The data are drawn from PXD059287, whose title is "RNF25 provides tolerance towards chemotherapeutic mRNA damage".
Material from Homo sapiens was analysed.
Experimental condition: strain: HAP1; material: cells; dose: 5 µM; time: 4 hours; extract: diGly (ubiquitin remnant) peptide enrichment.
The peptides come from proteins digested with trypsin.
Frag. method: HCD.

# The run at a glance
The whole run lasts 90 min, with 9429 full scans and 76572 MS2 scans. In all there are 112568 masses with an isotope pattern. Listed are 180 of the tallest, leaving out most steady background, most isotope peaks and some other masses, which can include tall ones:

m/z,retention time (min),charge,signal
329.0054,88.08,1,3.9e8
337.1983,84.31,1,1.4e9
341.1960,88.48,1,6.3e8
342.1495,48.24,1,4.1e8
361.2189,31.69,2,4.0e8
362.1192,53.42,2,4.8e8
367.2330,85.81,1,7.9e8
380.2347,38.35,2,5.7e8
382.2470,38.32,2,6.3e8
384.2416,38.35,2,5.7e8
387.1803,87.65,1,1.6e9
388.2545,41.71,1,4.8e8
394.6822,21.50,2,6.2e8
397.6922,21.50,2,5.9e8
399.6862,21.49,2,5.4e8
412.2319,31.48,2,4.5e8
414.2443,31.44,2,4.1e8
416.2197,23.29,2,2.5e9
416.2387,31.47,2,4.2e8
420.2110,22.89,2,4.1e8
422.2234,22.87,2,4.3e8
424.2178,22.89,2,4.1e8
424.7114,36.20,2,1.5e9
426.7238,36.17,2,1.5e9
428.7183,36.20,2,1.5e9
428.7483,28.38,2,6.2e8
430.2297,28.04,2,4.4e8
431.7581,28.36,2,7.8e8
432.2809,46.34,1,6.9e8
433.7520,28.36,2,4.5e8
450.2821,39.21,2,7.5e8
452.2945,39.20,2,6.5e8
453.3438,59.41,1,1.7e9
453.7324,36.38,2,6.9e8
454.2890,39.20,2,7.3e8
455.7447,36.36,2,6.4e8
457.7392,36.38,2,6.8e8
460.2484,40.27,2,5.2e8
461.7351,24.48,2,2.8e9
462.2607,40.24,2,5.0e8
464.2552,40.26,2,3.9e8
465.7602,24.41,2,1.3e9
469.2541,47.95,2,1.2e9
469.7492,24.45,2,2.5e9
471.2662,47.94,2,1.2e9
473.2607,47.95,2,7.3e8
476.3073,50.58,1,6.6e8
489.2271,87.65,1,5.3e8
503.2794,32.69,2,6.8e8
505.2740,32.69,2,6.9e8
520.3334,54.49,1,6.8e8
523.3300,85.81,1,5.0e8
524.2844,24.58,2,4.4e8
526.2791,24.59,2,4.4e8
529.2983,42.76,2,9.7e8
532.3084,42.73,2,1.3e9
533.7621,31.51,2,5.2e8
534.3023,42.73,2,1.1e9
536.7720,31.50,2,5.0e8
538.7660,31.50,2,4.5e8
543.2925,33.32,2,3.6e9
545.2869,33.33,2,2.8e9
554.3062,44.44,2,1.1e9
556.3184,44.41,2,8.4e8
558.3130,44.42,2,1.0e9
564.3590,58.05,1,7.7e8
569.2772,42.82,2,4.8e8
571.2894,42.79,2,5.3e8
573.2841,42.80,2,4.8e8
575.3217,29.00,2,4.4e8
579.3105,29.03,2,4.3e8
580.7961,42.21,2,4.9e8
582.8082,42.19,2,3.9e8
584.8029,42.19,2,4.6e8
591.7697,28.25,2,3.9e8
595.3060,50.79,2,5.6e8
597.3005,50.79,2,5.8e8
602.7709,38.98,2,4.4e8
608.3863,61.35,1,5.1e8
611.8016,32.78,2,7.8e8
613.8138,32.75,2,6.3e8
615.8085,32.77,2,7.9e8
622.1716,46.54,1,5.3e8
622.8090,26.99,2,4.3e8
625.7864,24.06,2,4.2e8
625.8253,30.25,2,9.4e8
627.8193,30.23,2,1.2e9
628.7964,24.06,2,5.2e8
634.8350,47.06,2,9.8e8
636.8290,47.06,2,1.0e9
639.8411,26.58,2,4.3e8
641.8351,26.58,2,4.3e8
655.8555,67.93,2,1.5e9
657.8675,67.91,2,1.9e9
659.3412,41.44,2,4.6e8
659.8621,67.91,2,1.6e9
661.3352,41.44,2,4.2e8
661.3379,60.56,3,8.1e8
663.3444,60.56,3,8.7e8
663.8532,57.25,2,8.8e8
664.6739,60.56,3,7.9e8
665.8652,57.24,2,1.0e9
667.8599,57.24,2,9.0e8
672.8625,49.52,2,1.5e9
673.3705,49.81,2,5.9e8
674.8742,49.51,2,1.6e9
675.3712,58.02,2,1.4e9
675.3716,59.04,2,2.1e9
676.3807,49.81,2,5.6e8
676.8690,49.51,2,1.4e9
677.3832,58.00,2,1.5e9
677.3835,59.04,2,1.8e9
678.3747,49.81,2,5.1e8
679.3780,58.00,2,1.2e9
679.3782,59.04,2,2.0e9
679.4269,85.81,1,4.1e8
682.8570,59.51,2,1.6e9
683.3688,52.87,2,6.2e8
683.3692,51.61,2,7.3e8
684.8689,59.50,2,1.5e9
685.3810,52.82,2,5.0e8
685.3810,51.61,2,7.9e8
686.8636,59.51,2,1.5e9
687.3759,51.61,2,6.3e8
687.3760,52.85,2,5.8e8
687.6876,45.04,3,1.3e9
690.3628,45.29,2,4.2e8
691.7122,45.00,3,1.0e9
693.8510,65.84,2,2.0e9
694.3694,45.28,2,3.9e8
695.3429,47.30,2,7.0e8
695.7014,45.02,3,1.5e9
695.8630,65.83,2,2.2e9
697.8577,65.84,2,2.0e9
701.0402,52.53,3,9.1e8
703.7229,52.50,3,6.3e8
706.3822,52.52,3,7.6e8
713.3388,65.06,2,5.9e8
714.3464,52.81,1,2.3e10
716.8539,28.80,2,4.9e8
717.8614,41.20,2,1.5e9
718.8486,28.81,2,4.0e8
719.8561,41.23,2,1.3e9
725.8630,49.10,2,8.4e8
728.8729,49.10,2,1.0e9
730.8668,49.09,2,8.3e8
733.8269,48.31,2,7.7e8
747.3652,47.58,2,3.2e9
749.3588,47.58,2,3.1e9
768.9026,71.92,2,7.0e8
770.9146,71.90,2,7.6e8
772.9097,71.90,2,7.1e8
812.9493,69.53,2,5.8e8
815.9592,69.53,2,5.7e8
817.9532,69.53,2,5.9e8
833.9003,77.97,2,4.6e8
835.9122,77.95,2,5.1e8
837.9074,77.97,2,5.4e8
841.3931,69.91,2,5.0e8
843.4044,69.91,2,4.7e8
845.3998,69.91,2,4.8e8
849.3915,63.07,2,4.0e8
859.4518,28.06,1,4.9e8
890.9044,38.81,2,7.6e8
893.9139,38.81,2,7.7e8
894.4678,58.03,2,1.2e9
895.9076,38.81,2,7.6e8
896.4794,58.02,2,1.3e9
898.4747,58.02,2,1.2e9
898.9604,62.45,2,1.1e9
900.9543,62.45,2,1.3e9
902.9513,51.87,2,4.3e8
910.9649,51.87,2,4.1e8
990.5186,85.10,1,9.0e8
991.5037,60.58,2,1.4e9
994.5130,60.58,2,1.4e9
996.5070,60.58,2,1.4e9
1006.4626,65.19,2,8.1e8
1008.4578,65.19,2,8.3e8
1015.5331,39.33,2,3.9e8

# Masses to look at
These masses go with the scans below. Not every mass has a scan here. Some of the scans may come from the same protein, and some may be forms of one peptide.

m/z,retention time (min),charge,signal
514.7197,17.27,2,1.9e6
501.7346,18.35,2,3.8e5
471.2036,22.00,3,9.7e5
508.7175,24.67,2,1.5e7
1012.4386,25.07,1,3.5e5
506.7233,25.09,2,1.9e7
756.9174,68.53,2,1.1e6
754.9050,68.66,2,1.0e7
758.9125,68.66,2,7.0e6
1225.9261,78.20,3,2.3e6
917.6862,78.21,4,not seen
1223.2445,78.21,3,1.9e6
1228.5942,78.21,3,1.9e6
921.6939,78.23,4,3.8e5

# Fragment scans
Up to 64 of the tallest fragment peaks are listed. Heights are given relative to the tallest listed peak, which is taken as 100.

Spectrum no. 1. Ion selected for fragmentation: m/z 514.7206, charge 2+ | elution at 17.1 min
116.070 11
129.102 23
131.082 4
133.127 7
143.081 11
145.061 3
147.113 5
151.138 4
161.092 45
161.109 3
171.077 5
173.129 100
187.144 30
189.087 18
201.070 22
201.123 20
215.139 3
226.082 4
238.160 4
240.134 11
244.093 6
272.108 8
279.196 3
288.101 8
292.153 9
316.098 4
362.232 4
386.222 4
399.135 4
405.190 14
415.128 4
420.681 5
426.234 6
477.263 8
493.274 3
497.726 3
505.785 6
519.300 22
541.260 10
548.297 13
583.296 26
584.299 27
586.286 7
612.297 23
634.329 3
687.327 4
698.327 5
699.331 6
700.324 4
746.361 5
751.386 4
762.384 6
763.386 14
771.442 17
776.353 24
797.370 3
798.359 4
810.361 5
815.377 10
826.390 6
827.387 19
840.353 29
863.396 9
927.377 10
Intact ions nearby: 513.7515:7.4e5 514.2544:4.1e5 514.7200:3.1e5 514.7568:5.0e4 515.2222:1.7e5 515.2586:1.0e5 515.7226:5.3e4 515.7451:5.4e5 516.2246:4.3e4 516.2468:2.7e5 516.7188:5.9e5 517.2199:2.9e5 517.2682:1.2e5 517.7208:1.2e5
Peaks accounted for:
- 151.14: y1
- 279.20: y2
- 426.23: y3
- 541.26: y4
- 612.30: y5
- 840.35: y6
- 420.68: y6++
- 927.38: y7
- 189.09: b2
- 133.13: y1-H2O
- 362.23: y3-CH4SO
- 477.26: y4-CH4SO
- 548.30: y5-CH4SO
- 776.35: y6-CH4SO
- 171.08: b2-H2O
- 399.14: b3-H2O
- 161.09: a2
- 415.13: int(C[+125.0477]AD)
Proposed peptide: TSC[+125.0477]ADM[+15.9949]QK[+4.0251] - fairly high, 90%
Protein: Chromosome-associated kinesin KIF4A (KIF4A, O95239)

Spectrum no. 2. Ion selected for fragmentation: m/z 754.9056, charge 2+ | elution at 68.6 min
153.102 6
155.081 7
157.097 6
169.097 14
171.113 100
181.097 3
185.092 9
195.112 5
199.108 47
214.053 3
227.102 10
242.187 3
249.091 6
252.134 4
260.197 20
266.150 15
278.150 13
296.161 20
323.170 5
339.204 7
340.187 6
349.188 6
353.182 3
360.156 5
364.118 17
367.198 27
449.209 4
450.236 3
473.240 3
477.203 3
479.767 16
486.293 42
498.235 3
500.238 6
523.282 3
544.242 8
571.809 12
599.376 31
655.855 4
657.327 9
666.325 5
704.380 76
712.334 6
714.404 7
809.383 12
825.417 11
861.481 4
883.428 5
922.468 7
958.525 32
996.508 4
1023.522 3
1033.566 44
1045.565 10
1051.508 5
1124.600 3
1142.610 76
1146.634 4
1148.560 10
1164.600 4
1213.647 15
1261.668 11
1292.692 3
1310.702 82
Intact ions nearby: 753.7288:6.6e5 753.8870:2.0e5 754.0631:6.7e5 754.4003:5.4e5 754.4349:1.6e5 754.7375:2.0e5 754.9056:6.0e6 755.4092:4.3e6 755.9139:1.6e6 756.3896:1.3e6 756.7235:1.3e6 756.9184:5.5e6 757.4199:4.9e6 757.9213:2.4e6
Peaks accounted for:
- 260.20: y2
- 486.29: y4
- 599.38: y5
- 714.40: y6
- 861.48: y7
- 958.53: y8
- 479.77: y8++
- 1045.57: y9
- 523.28: y9++
- 1142.61: y10
- 571.81: y10++
- 1213.65: y11
- 1310.70: y12
- 655.86: y12++
- 704.38: y13++
- 199.11: b2
- 296.16: b3
- 367.20: b4
- 1023.52: b10
- 242.19: y2-H2O
- 1124.60: y10-H2O
- 1292.69: y12-H2O
- 181.10: b2-H2O
- 278.15: b3-H2O
- 349.19: b4-H2O
- 171.11: a2
- 339.20: a4
- 157.10: int(PS-CO)
- 169.10: int(PA)
- 185.09: int(PS)
- 195.11: int(PP)
- 227.10: int(PE)
- 266.15: int(PPA)
- 340.19: int(LPE)
- 353.18: int(PAPS)
- 360.16: int(PFD)
- 450.24: int(PPAPS)
- 473.24: int(PFDL)
- 544.24: int(PSPFD)
- 657.33: int(PSPFDL)
Proposed peptide: TPPAPSPFDLPELK - high, 99%
Protein: Chromosome-associated kinesin KIF4A (KIF4A, O95239)

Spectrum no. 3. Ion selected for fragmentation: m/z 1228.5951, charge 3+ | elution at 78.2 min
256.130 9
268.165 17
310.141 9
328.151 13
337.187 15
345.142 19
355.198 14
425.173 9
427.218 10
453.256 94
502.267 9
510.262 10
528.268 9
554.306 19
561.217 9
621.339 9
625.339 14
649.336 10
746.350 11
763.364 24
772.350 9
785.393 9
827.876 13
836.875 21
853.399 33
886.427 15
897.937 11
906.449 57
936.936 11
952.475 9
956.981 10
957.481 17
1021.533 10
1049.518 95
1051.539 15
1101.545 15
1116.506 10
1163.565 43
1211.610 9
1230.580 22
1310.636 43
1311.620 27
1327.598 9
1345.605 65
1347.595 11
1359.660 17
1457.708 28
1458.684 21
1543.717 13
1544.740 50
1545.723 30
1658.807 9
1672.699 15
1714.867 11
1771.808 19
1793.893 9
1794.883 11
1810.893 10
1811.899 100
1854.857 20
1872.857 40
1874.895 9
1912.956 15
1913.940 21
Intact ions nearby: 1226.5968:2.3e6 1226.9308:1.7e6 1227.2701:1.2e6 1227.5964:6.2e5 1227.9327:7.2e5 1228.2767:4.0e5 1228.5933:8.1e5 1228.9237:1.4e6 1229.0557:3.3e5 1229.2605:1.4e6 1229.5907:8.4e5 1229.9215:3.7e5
Peaks accounted for:
- 453.26: y4
- 554.31: y5
- 625.34: y6
- 853.40: y7
- 952.48: y8
- 1049.52: y9
- 1163.57: y10
- 1310.64: y11
- 1457.71: y12
- 1544.74: y13
- 1714.87: y15
- 1811.90: y16
- 906.45: y16++
- 1912.96: y17
- 956.98: y17++
- 345.14: b3
- 561.22: b5
- 1101.55: b10
- 1230.58: b11
- 1345.61: b12
- 1543.72: b14
- 772.35: b14++
- 836.88: b15++
- 1771.81: b16
- 886.43: b16++
- 1872.86: b17
- 936.94: b17++
- 1793.89: y16-H2O
- 1794.88: y16-NH3
- 897.94: y16-NH3++
- 1327.60: b12-H2O
- 827.88: b15-H2O++
- 1854.86: b17-H2O
- 256.13: int(TPG)
- 268.17: int(PGL)
- 310.14: int(PTE-H2O)
- 328.15: int(PTE)
- 355.20: int(VTPG)
- 427.22: int(PTEV)
- 502.27: int(PGLSF)
- 528.27: int(PTEVT)
- 649.34: int(PGLSFF)
- 957.48: y17++ isotope
Proposed peptide: TQDSEGSFK[+8.0142]LEDPTEVTPGLSFFNPVC[+125.0477]ATPNSK[+8.0142] - fairly high, 90%
Protein: Chromosome-associated kinesin KIF4A (KIF4A, O95239) (or a close relative)

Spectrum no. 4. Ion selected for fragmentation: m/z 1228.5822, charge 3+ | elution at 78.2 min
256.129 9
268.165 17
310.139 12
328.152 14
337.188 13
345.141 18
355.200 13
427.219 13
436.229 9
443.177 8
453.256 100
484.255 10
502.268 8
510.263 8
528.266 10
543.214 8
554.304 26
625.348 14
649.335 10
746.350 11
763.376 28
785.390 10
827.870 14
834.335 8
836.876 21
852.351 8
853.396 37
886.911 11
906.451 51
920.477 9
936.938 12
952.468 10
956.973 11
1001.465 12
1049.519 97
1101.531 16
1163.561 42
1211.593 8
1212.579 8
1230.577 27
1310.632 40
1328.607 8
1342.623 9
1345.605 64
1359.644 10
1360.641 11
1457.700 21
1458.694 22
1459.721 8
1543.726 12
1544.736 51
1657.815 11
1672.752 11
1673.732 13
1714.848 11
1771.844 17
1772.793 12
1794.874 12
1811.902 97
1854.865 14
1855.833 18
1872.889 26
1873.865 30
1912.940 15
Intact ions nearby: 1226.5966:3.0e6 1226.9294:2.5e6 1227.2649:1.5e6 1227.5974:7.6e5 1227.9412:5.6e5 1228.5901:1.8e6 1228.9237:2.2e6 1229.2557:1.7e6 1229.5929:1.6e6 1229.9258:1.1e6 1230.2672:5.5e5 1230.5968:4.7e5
Same precursor as scan 3 and at about the same time. Recurring here: that scan's y11, y12, y13, y15, y16, y16++, y17 and y17++.
Peaks accounted for:
- 453.26: y4
- 554.30: y5
- 625.35: y6
- 853.40: y7
- 952.47: y8
- 1049.52: y9
- 1163.56: y10
- 1310.63: y11
- 1457.70: y12
- 1544.74: y13
- 1657.82: y14
- 1714.85: y15
- 1811.90: y16
- 906.45: y16++
- 1912.94: y17
- 956.97: y17++
- 345.14: b3
- 1101.53: b10
- 1230.58: b11
- 1345.61: b12
- 1672.75: b15
- 836.88: b15++
- 936.94: b17++
- 436.23: y4-NH3
- 1794.87: y16-NH3
- 834.34: b8-H2O
- 1212.58: b11-H2O
- 827.87: b15-H2O++
- 1854.87: b17-H2O
- 1855.83: b17-NH3
- 256.13: int(TPG)
- 268.17: int(PGL)
- 310.14: int(PTE-H2O)
- 328.15: int(PTE)
- 355.20: int(VTPG)
- 427.22: int(PTEV)
- 443.18: int(EDPT)
- 502.27: int(PGLSF)
- 528.27: int(PTEVT)
- 649.34: int(PGLSFF)
- 1458.69: y12 isotope
Proposed peptide: TQDSEGSFK[+8.0142]LEDPTEVTPGLSFFNPVC[+125.0477]ATPNSK[+8.0142] - fairly high, 90%
Protein: Chromosome-associated kinesin KIF4A (KIF4A, O95239) (or a close relative)

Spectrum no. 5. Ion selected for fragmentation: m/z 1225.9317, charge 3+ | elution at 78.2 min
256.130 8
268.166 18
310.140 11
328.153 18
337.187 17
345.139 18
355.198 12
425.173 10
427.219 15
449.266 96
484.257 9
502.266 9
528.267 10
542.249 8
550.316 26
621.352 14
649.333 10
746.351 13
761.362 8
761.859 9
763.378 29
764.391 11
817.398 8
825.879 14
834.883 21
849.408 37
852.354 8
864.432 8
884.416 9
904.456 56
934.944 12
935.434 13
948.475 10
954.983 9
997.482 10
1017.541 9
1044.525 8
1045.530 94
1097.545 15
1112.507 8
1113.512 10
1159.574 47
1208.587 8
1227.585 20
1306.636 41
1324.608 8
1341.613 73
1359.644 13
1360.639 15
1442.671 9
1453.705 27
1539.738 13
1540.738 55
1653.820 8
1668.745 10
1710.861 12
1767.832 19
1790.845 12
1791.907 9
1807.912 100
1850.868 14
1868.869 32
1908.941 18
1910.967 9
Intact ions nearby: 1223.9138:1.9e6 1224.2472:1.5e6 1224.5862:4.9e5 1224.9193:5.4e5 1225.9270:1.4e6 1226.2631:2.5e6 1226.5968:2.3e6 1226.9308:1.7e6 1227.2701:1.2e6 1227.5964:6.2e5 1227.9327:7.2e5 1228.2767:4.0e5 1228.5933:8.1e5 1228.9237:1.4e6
Peaks accounted for:
- 449.27: y4
- 550.32: y5
- 621.35: y6
- 849.41: y7
- 948.48: y8
- 1045.53: y9
- 1159.57: y10
- 1306.64: y11
- 1453.71: y12
- 1540.74: y13
- 1653.82: y14
- 1710.86: y15
- 1807.91: y16
- 904.46: y16++
- 1908.94: y17
- 954.98: y17++
- 345.14: b3
- 852.35: b8
- 1097.55: b10
- 1341.61: b12
- 1539.74: b14
- 1668.75: b15
- 834.88: b15++
- 1767.83: b16
- 884.42: b16++
- 1868.87: b17
- 934.94: b17++
- 1790.85: y16-NH3
- 1208.59: b11-H2O
- 1324.61: b12-NH3
- 761.36: b14-H2O++
- 761.86: b14-NH3++
- 825.88: b15-H2O++
- 1850.87: b17-H2O
- 256.13: int(TPG)
- 268.17: int(PGL)
- 310.14: int(PTE-H2O)
- 328.15: int(PTE)
- 355.20: int(VTPG)
- 427.22: int(PTEV)
- 502.27: int(PGLSF)
- 528.27: int(PTEVT)
- 649.33: int(PGLSFF)
Proposed peptide: TQDSEGSFK[+4.0251]LEDPTEVTPGLSFFNPVC[+125.0477]ATPNSK[+4.0251] - fairly high, 90%
Protein: Chromosome-associated kinesin KIF4A (KIF4A, O95239) (or a close relative)

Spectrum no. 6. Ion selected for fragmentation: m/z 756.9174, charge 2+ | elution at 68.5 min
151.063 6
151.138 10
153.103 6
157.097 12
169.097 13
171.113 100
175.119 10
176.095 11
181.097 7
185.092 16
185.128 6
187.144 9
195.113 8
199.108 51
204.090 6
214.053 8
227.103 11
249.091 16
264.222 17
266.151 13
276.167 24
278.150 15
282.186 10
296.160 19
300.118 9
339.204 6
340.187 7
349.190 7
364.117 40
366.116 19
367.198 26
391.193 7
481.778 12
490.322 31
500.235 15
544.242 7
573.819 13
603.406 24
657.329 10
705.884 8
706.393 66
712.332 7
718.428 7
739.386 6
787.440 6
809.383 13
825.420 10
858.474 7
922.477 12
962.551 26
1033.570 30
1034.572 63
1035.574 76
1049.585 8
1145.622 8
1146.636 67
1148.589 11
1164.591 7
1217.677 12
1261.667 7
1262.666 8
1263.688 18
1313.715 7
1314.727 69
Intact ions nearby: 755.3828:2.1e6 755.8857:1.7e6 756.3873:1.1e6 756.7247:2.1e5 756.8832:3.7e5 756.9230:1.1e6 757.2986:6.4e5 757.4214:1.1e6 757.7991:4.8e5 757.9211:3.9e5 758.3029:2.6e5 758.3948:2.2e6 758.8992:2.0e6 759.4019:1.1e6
Compared with scan 2, this peptide measures about 4.02 Da heavier. Recurring here: scan 2's b2, b3 and b4. Shifted by that mass: scan 2's y2 to 264.22, y4 to 490.32, y5 to 603.41, y6 to 718.43, y8 to 962.55.
Peaks accounted for:
- 151.14: y1
- 264.22: y2
- 490.32: y4
- 603.41: y5
- 718.43: y6
- 962.55: y8
- 481.78: y8++
- 1049.59: y9
- 1146.64: y10
- 573.82: y10++
- 1217.68: y11
- 1314.73: y12
- 706.39: y13++
- 199.11: b2
- 296.16: b3
- 367.20: b4
- 181.10: b2-H2O
- 278.15: b3-H2O
- 349.19: b4-H2O
- 171.11: a2
- 339.20: a4
- 157.10: int(PS-CO)
- 169.10: int(PA)
- 185.09: int(PS)
- 195.11: int(PP)
- 227.10: int(PE)
- 266.15: int(PPA)
- 340.19: int(LPE)
- 544.24: int(PSPFD)
- 657.33: int(PSPFDL)
Proposed peptide: TPPAPSPFDLPELK(+4) - high, 99%
Protein: Chromosome-associated kinesin KIF4A (KIF4A, O95239)

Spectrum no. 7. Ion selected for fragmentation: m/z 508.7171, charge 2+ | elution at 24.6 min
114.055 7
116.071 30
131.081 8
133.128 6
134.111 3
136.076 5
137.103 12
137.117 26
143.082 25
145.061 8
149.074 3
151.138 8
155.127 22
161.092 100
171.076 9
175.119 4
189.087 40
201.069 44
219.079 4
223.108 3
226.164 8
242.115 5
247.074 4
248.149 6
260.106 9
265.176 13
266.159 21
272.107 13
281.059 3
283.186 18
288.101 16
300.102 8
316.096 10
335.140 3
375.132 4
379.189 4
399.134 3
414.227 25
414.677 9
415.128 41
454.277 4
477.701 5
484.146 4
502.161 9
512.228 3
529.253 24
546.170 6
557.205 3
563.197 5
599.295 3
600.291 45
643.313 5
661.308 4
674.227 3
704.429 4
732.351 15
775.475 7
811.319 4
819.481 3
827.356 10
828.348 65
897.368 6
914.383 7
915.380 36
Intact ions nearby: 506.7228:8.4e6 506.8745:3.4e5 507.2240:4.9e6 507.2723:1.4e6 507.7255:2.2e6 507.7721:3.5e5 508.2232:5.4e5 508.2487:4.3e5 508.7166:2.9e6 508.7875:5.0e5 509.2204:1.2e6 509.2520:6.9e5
Compared with scan 1, this peptide measures about 12.01 Da lighter. The peaks in common include scan 1's b2. Moved by the same mass, divided by the ion's charge: that scan's y3 to 414.23, y4 to 529.25, y5 to 600.29, y6 to 828.35, y6++ to 414.68.
Peaks accounted for:
- 155.13: y1
- 283.19: y2
- 414.23: y3
- 529.25: y4
- 600.29: y5
- 828.35: y6
- 414.68: y6++
- 915.38: y7
- 189.09: b2
- 137.12: y1-H2O
- 265.18: y2-H2O
- 266.16: y2-NH3
- 512.23: y4-NH3
- 811.32: y6-NH3
- 897.37: y7-H2O
- 171.08: b2-H2O
- 399.13: b3-H2O
- 161.09: a2
- 219.08: int(DM-CO)
- 247.07: int(DM)
- 260.11: int(MQ)
- 272.11: int(C[+125.0477]A-CO)
- 288.10: int(SC[+125.0477]-CO)
- 300.10: int(C[+125.0477]A)
- 316.10: int(SC[+125.0477])
- 375.13: int(DMQ)
- 415.13: int(C[+125.0477]AD)
- 502.16: int(SC[+125.0477]AD)
- 546.17: int(C[+125.0477]ADM)
Proposed peptide: TSC[+125.0477]ADMQK[+8.0142] - fairly high, 90%
Protein: Chromosome-associated kinesin KIF4A (KIF4A, O95239)

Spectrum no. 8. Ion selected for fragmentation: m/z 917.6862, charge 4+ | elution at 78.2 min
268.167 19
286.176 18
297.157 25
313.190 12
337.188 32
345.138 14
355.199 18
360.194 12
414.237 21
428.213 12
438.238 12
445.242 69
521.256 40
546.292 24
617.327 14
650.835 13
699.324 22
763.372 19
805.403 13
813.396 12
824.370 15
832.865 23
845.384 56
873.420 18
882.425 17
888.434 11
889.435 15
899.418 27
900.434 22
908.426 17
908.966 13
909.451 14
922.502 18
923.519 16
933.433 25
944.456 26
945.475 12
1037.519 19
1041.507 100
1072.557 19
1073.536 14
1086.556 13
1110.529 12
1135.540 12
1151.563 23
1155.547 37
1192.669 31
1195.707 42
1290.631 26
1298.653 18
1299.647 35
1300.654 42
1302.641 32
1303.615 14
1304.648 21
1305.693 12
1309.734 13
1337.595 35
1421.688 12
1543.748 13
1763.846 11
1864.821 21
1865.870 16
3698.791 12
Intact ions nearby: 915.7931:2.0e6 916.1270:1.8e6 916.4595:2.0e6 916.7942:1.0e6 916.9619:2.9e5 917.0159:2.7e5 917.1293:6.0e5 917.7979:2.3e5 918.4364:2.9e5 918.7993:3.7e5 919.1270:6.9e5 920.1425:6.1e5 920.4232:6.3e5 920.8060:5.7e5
Peaks accounted for:
- 445.24: y4
- 546.29: y5
- 617.33: y6
- 845.38: y7
- 944.46: y8
- 1041.51: y9
- 521.26: y9++
- 1155.55: y10
- 345.14: b3
- 1337.60: b12
- 832.87: b15++
- 428.21: y4-NH3
- 268.17: int(PGL)
- 355.20: int(VTPG)
Proposed peptide: TQDSEGSFKLEDPTEVTPGLSFFNPVC[+125.0477]ATPNSK - fairly high, 90%
Protein: Chromosome-associated kinesin KIF4A (KIF4A, O95239) (or a close relative)

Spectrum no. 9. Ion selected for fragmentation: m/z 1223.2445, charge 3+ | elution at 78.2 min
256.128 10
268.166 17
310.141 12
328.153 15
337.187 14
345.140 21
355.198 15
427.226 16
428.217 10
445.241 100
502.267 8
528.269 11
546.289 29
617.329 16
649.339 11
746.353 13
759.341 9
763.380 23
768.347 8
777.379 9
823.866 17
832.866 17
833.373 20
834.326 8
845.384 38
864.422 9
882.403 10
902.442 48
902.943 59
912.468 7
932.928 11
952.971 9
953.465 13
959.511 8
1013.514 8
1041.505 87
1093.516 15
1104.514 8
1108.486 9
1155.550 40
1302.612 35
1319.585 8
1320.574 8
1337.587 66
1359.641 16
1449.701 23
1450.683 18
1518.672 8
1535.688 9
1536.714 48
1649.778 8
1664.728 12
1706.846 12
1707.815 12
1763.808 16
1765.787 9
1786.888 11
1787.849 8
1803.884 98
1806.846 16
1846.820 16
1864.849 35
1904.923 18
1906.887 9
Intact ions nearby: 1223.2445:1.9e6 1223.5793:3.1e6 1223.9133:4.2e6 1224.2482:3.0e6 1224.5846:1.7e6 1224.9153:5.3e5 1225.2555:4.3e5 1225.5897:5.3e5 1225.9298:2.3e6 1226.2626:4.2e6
The same neutral mass as scan 8, at another charge and at about the same time. The peaks in common include scan 8's b12, b15++, y4, y5, y6, y7, y9 and y10.
Peaks accounted for:
- 445.24: y4
- 546.29: y5
- 617.33: y6
- 845.38: y7
- 1041.51: y9
- 1155.55: y10
- 1302.61: y11
- 1536.71: y13
- 1803.88: y16
- 902.44: y16++
- 1904.92: y17
- 952.97: y17++
- 345.14: b3
- 1093.52: b10
- 1337.59: b12
- 1535.69: b14
- 768.35: b14++
- 1664.73: b15
- 832.87: b15++
- 1763.81: b16
- 882.40: b16++
- 1864.85: b17
- 932.93: b17++
- 427.23: y4-H2O
- 428.22: y4-NH3
- 834.33: b8-H2O
- 1319.59: b12-H2O
- 1518.67: b14-NH3
- 759.34: b14-H2O++
- 823.87: b15-H2O++
- 1846.82: b17-H2O
- 256.13: int(TPG)
- 268.17: int(PGL)
- 310.14: int(PTE-H2O)
- 328.15: int(PTE)
- 355.20: int(VTPG)
- 502.27: int(PGLSF)
- 528.27: int(PTEVT)
- 649.34: int(PGLSFF)
- 833.37: b15++ isotope
- 902.94: y16++ isotope
- 953.47: y17++ isotope
Proposed peptide: TQDSEGSFKLEDPTEVTPGLSFFNPVC[+125.0477]ATPNSK - fairly high, 90%
Protein: Chromosome-associated kinesin KIF4A (KIF4A, O95239) (or a close relative)

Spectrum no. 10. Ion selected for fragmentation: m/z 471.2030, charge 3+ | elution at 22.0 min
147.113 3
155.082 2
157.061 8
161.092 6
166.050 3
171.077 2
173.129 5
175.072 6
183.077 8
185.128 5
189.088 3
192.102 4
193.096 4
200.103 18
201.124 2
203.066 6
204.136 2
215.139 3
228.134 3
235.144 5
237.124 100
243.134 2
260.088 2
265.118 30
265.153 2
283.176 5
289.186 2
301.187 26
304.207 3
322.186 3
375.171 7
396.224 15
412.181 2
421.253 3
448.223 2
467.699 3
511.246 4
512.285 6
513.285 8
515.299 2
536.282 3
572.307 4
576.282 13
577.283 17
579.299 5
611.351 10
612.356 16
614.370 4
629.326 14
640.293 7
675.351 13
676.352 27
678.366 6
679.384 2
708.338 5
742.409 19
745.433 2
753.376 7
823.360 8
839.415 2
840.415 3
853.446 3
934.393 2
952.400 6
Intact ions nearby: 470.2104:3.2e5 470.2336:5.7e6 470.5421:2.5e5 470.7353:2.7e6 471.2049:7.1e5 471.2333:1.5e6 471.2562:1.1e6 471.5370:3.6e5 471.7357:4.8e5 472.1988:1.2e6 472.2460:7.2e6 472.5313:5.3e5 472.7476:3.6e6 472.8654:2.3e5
Peaks accounted for:
- 185.13: y1
- 322.19: y2
- 421.25: y3
- 536.28: y4
- 708.34: y6
- 823.36: y7
- 412.18: y7++
- 952.40: y8
- 203.07: b2
- 260.09: b3
- 934.39: y8-H2O
- 467.70: y8-H2O++
- 175.07: a2
Proposed peptide: SDGSLEDGDDVHR(+10) - fairly high, 90%
Protein: Serine incorporator 1 (SERINC1, Q9NRX5)

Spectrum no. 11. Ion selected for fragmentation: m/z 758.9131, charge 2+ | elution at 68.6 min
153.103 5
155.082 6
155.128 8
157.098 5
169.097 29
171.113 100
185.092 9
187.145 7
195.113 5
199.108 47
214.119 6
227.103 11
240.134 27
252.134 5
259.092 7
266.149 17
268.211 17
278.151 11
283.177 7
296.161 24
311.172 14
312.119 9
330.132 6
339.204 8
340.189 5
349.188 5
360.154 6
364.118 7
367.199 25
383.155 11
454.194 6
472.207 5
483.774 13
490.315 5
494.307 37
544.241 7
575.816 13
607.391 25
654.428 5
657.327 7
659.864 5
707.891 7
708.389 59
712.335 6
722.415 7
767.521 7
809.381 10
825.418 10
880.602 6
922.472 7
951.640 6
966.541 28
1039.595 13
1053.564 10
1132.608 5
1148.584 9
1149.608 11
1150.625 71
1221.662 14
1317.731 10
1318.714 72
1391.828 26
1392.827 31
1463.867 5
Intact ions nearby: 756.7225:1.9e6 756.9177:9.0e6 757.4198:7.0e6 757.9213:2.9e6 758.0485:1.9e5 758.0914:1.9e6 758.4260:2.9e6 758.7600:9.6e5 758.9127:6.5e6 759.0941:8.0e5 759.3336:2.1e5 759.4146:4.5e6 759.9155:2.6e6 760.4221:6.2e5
Against scan 2, the neutral mass is about 8.01 Da heavier. Recurring here: scan 2's b2, b3 and b4. Shifted by that mass: scan 2's y2 to 268.21, y4 to 494.31, y5 to 607.39, y6 to 722.42, y8 to 966.54.
Peaks accounted for:
- 155.13: y1
- 268.21: y2
- 494.31: y4
- 607.39: y5
- 722.42: y6
- 966.54: y8
- 483.77: y8++
- 1053.56: y9
- 1150.63: y10
- 575.82: y10++
- 1221.66: y11
- 1318.71: y12
- 659.86: y12++
- 708.39: y13++
- 199.11: b2
- 296.16: b3
- 367.20: b4
- 1132.61: y10-H2O
- 278.15: b3-H2O
- 349.19: b4-H2O
- 171.11: a2
- 339.20: a4
- 157.10: int(PS-CO)
- 169.10: int(PA)
- 185.09: int(PS)
- 195.11: int(PP)
- 227.10: int(PE)
- 266.15: int(PPA)
- 340.19: int(LPE)
- 360.15: int(PFD)
- 544.24: int(PSPFD)
- 657.33: int(PSPFDL)
Proposed peptide: TPPAPSPFDLPELK(+8) - high, 99%
Protein: Chromosome-associated kinesin KIF4A (KIF4A, O95239)

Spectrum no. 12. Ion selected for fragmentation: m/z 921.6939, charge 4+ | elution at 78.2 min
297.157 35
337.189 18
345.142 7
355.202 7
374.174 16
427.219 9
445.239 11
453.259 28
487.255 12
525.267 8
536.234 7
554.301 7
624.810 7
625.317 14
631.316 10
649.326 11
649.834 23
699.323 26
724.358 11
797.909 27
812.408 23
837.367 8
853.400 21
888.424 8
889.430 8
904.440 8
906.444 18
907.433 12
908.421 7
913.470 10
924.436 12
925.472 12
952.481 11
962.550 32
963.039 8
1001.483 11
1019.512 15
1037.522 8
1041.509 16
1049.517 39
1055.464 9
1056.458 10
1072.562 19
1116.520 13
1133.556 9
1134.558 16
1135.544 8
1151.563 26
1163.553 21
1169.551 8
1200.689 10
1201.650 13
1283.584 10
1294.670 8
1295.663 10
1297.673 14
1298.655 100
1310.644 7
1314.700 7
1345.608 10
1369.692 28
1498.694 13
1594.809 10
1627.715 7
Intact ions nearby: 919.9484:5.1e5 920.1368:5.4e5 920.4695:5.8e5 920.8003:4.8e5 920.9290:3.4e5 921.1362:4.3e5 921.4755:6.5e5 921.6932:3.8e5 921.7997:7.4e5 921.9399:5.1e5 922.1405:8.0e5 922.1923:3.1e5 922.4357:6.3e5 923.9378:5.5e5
Same neutral mass as scan 3, at another charge and at about the same time. Shared peaks include that scan's y4, y5, y7, y8, y9, y10, y11 and y16++.
Peaks accounted for:
- 453.26: y4
- 554.30: y5
- 853.40: y7
- 952.48: y8
- 1049.52: y9
- 525.27: y9++
- 1163.55: y10
- 1310.64: y11
- 906.44: y16++
- 345.14: b3
- 1345.61: b12
- 1283.58: y23-NH3++
Proposed peptide: TQDSEGSFK[+8.0142]LEDPTEVTPGLSFFNPVC[+125.0477]ATPNSK[+8.0142] - fairly high, 90%
Protein: Chromosome-associated kinesin KIF4A (KIF4A, O95239) (or a close relative)

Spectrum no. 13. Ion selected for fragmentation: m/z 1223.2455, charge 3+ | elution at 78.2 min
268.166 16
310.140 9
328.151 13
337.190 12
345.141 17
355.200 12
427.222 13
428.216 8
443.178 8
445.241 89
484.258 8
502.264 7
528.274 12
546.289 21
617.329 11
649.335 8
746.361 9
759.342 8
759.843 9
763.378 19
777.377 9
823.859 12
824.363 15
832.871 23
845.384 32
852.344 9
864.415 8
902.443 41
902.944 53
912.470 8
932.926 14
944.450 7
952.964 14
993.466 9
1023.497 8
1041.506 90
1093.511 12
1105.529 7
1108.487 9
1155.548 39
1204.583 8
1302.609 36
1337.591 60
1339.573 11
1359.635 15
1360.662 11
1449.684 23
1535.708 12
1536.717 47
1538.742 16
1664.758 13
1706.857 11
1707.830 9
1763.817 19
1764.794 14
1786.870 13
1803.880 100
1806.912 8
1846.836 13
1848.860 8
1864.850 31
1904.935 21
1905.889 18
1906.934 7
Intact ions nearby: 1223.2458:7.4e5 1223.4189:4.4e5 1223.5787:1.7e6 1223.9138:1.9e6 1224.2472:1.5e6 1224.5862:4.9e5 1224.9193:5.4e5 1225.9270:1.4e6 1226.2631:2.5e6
Same neutral mass as scan 8, in a different charge state and at about the same time. Shared peaks include scan 8's b15++, y4, y5, y6, y7, y8, y9 and y10.
Peaks accounted for:
- 445.24: y4
- 546.29: y5
- 617.33: y6
- 845.38: y7
- 944.45: y8
- 1041.51: y9
- 1155.55: y10
- 1302.61: y11
- 1449.68: y12
- 1536.72: y13
- 1803.88: y16
- 902.44: y16++
- 1904.94: y17
- 952.96: y17++
- 345.14: b3
- 852.34: b8
- 1093.51: b10
- 1337.59: b12
- 1535.71: b14
- 832.87: b15++
- 1763.82: b16
- 1864.85: b17
- 932.93: b17++
- 428.22: y4-NH3
- 528.27: y5-H2O
- 1023.50: y9-H2O
- 1786.87: y16-NH3
- 759.34: b14-H2O++
- 759.84: b14-NH3++
- 823.86: b15-H2O++
- 824.36: b15-NH3++
- 1846.84: b17-H2O
- 268.17: int(PGL)
- 310.14: int(PTE-H2O)
- 328.15: int(PTE)
- 355.20: int(VTPG)
- 427.22: int(PTEV)
- 443.18: int(EDPT)
- 502.26: int(PGLSF)
- 649.34: int(PGLSFF)
- 902.94: y16++ isotope
Proposed peptide: TQDSEGSFKLEDPTEVTPGLSFFNPVC[+125.0477]ATPNSK - fairly high, 90%
Protein: Chromosome-associated kinesin KIF4A (KIF4A, O95239) (or a close relative)

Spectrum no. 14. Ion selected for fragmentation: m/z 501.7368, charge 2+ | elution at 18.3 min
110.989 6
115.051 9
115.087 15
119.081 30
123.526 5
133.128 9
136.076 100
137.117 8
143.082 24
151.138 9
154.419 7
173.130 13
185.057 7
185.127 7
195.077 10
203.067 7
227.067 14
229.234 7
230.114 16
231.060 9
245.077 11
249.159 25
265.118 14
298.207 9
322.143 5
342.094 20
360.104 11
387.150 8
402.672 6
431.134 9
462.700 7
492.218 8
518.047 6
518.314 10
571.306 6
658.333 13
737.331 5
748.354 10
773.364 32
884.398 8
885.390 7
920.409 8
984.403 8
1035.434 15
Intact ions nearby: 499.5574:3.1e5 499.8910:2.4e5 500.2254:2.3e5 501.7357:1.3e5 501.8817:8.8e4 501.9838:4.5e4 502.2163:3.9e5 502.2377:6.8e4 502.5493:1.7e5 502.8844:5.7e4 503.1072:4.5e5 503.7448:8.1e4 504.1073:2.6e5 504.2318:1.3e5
Peaks accounted for:
- 151.14: y1
- 298.21: y2
- 571.31: y5
- 658.33: y6
- 773.36: y7
- 230.11: b2
- 133.13: y1-H2O
- 884.40: y8-NH3
Proposed peptide: TQDSEGSFK(+4) - high, 99%
Protein: Chromosome-associated kinesin KIF4A (KIF4A, O95239) (or a close relative)

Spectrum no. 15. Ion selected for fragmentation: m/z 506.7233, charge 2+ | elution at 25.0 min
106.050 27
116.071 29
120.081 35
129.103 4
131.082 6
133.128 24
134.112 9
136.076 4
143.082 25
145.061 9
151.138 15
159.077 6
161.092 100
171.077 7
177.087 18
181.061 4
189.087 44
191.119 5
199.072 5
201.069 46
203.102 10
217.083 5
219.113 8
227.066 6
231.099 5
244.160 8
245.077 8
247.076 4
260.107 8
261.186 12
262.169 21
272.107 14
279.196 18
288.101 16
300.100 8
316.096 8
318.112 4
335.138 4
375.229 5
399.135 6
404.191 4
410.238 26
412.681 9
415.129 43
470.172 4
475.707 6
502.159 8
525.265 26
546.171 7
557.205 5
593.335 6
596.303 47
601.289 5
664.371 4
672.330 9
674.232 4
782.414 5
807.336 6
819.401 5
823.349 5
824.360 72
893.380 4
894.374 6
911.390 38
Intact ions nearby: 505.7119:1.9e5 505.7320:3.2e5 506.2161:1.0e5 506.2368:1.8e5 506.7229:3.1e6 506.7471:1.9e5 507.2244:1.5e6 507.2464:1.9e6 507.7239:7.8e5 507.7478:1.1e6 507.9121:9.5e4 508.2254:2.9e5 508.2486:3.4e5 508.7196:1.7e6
Against scan 1, the neutral mass is about 15.99 Da lighter. The peaks in common include that scan's b2, y1 and y2. Moved by the same mass, divided by the ion's charge: that scan's y3 to 410.24, y4 to 525.27, y5 to 596.30, y6 to 824.36, y6++ to 412.68.
Peaks accounted for:
- 151.14: y1
- 279.20: y2
- 410.24: y3
- 525.27: y4
- 596.30: y5
- 824.36: y6
- 412.68: y6++
- 911.39: y7
- 189.09: b2
- 133.13: y1-H2O
- 134.11: y1-NH3
- 261.19: y2-H2O
- 262.17: y2-NH3
- 807.34: y6-NH3
- 893.38: y7-H2O
- 171.08: b2-H2O
- 399.14: b3-H2O
- 470.17: b4-H2O
- 161.09: a2
- 247.08: int(DM)
- 260.11: int(MQ)
- 272.11: int(C[+125.0477]A-CO)
- 288.10: int(SC[+125.0477]-CO)
- 300.10: int(C[+125.0477]A)
- 316.10: int(SC[+125.0477])
- 318.11: int(ADM)
- 415.13: int(C[+125.0477]AD)
- 502.16: int(SC[+125.0477]AD)
- 546.17: int(C[+125.0477]ADM)
Proposed peptide: TSC[+125.0477]ADMQK[+4.0251] - fairly high, 90%
Protein: Chromosome-associated kinesin KIF4A (KIF4A, O95239)

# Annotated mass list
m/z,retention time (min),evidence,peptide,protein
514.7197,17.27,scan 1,TSC[+125.0477]ADM[+15.9949]QK[+4.0251],KIF4A
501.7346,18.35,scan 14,TQDSEGSFK(+4),KIF4A (or a close relative)
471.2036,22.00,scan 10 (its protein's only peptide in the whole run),SDGSLEDGDDVHR(+10),SERINC1 (rests on one peptide)
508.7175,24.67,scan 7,TSC[+125.0477]ADMQK[+8.0142],KIF4A
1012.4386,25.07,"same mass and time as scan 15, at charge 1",TSC[+125.0477]ADMQK[+4.0251],KIF4A
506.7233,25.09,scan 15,TSC[+125.0477]ADMQK[+4.0251],KIF4A
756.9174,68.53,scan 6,TPPAPSPFDLPELK(+4),KIF4A
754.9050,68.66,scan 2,TPPAPSPFDLPELK,KIF4A
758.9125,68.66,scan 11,TPPAPSPFDLPELK(+8),KIF4A
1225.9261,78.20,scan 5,TQDSEGSFK[+4.0251]LEDPTEVTPGLSFFNPVC[+125.0477]ATPNSK[+4.0251],KIF4A (or a close relative)
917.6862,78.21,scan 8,TQDSEGSFKLEDPTEVTPGLSFFNPVC[+125.0477]ATPNSK,KIF4A (or a close relative)
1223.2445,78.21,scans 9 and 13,TQDSEGSFKLEDPTEVTPGLSFFNPVC[+125.0477]ATPNSK,KIF4A (or a close relative)
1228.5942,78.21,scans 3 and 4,TQDSEGSFK[+8.0142]LEDPTEVTPGLSFFNPVC[+125.0477]ATPNSK[+8.0142],KIF4A (or a close relative)
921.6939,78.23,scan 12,TQDSEGSFK[+8.0142]LEDPTEVTPGLSFFNPVC[+125.0477]ATPNSK[+8.0142],KIF4A (or a close relative)

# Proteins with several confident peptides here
- Scans 1, 2, 3, 4, 5, 6, 7, 8, 9, 11, 12, 13, 14 and 15: 4 peptides of Chromosome-associated kinesin KIF4A (KIF4A, O95239). These scans cover residues 893-900, 1133-1165 and 1181-1194 of its 1232 residues. 2 of the peptides could also come from a close relative.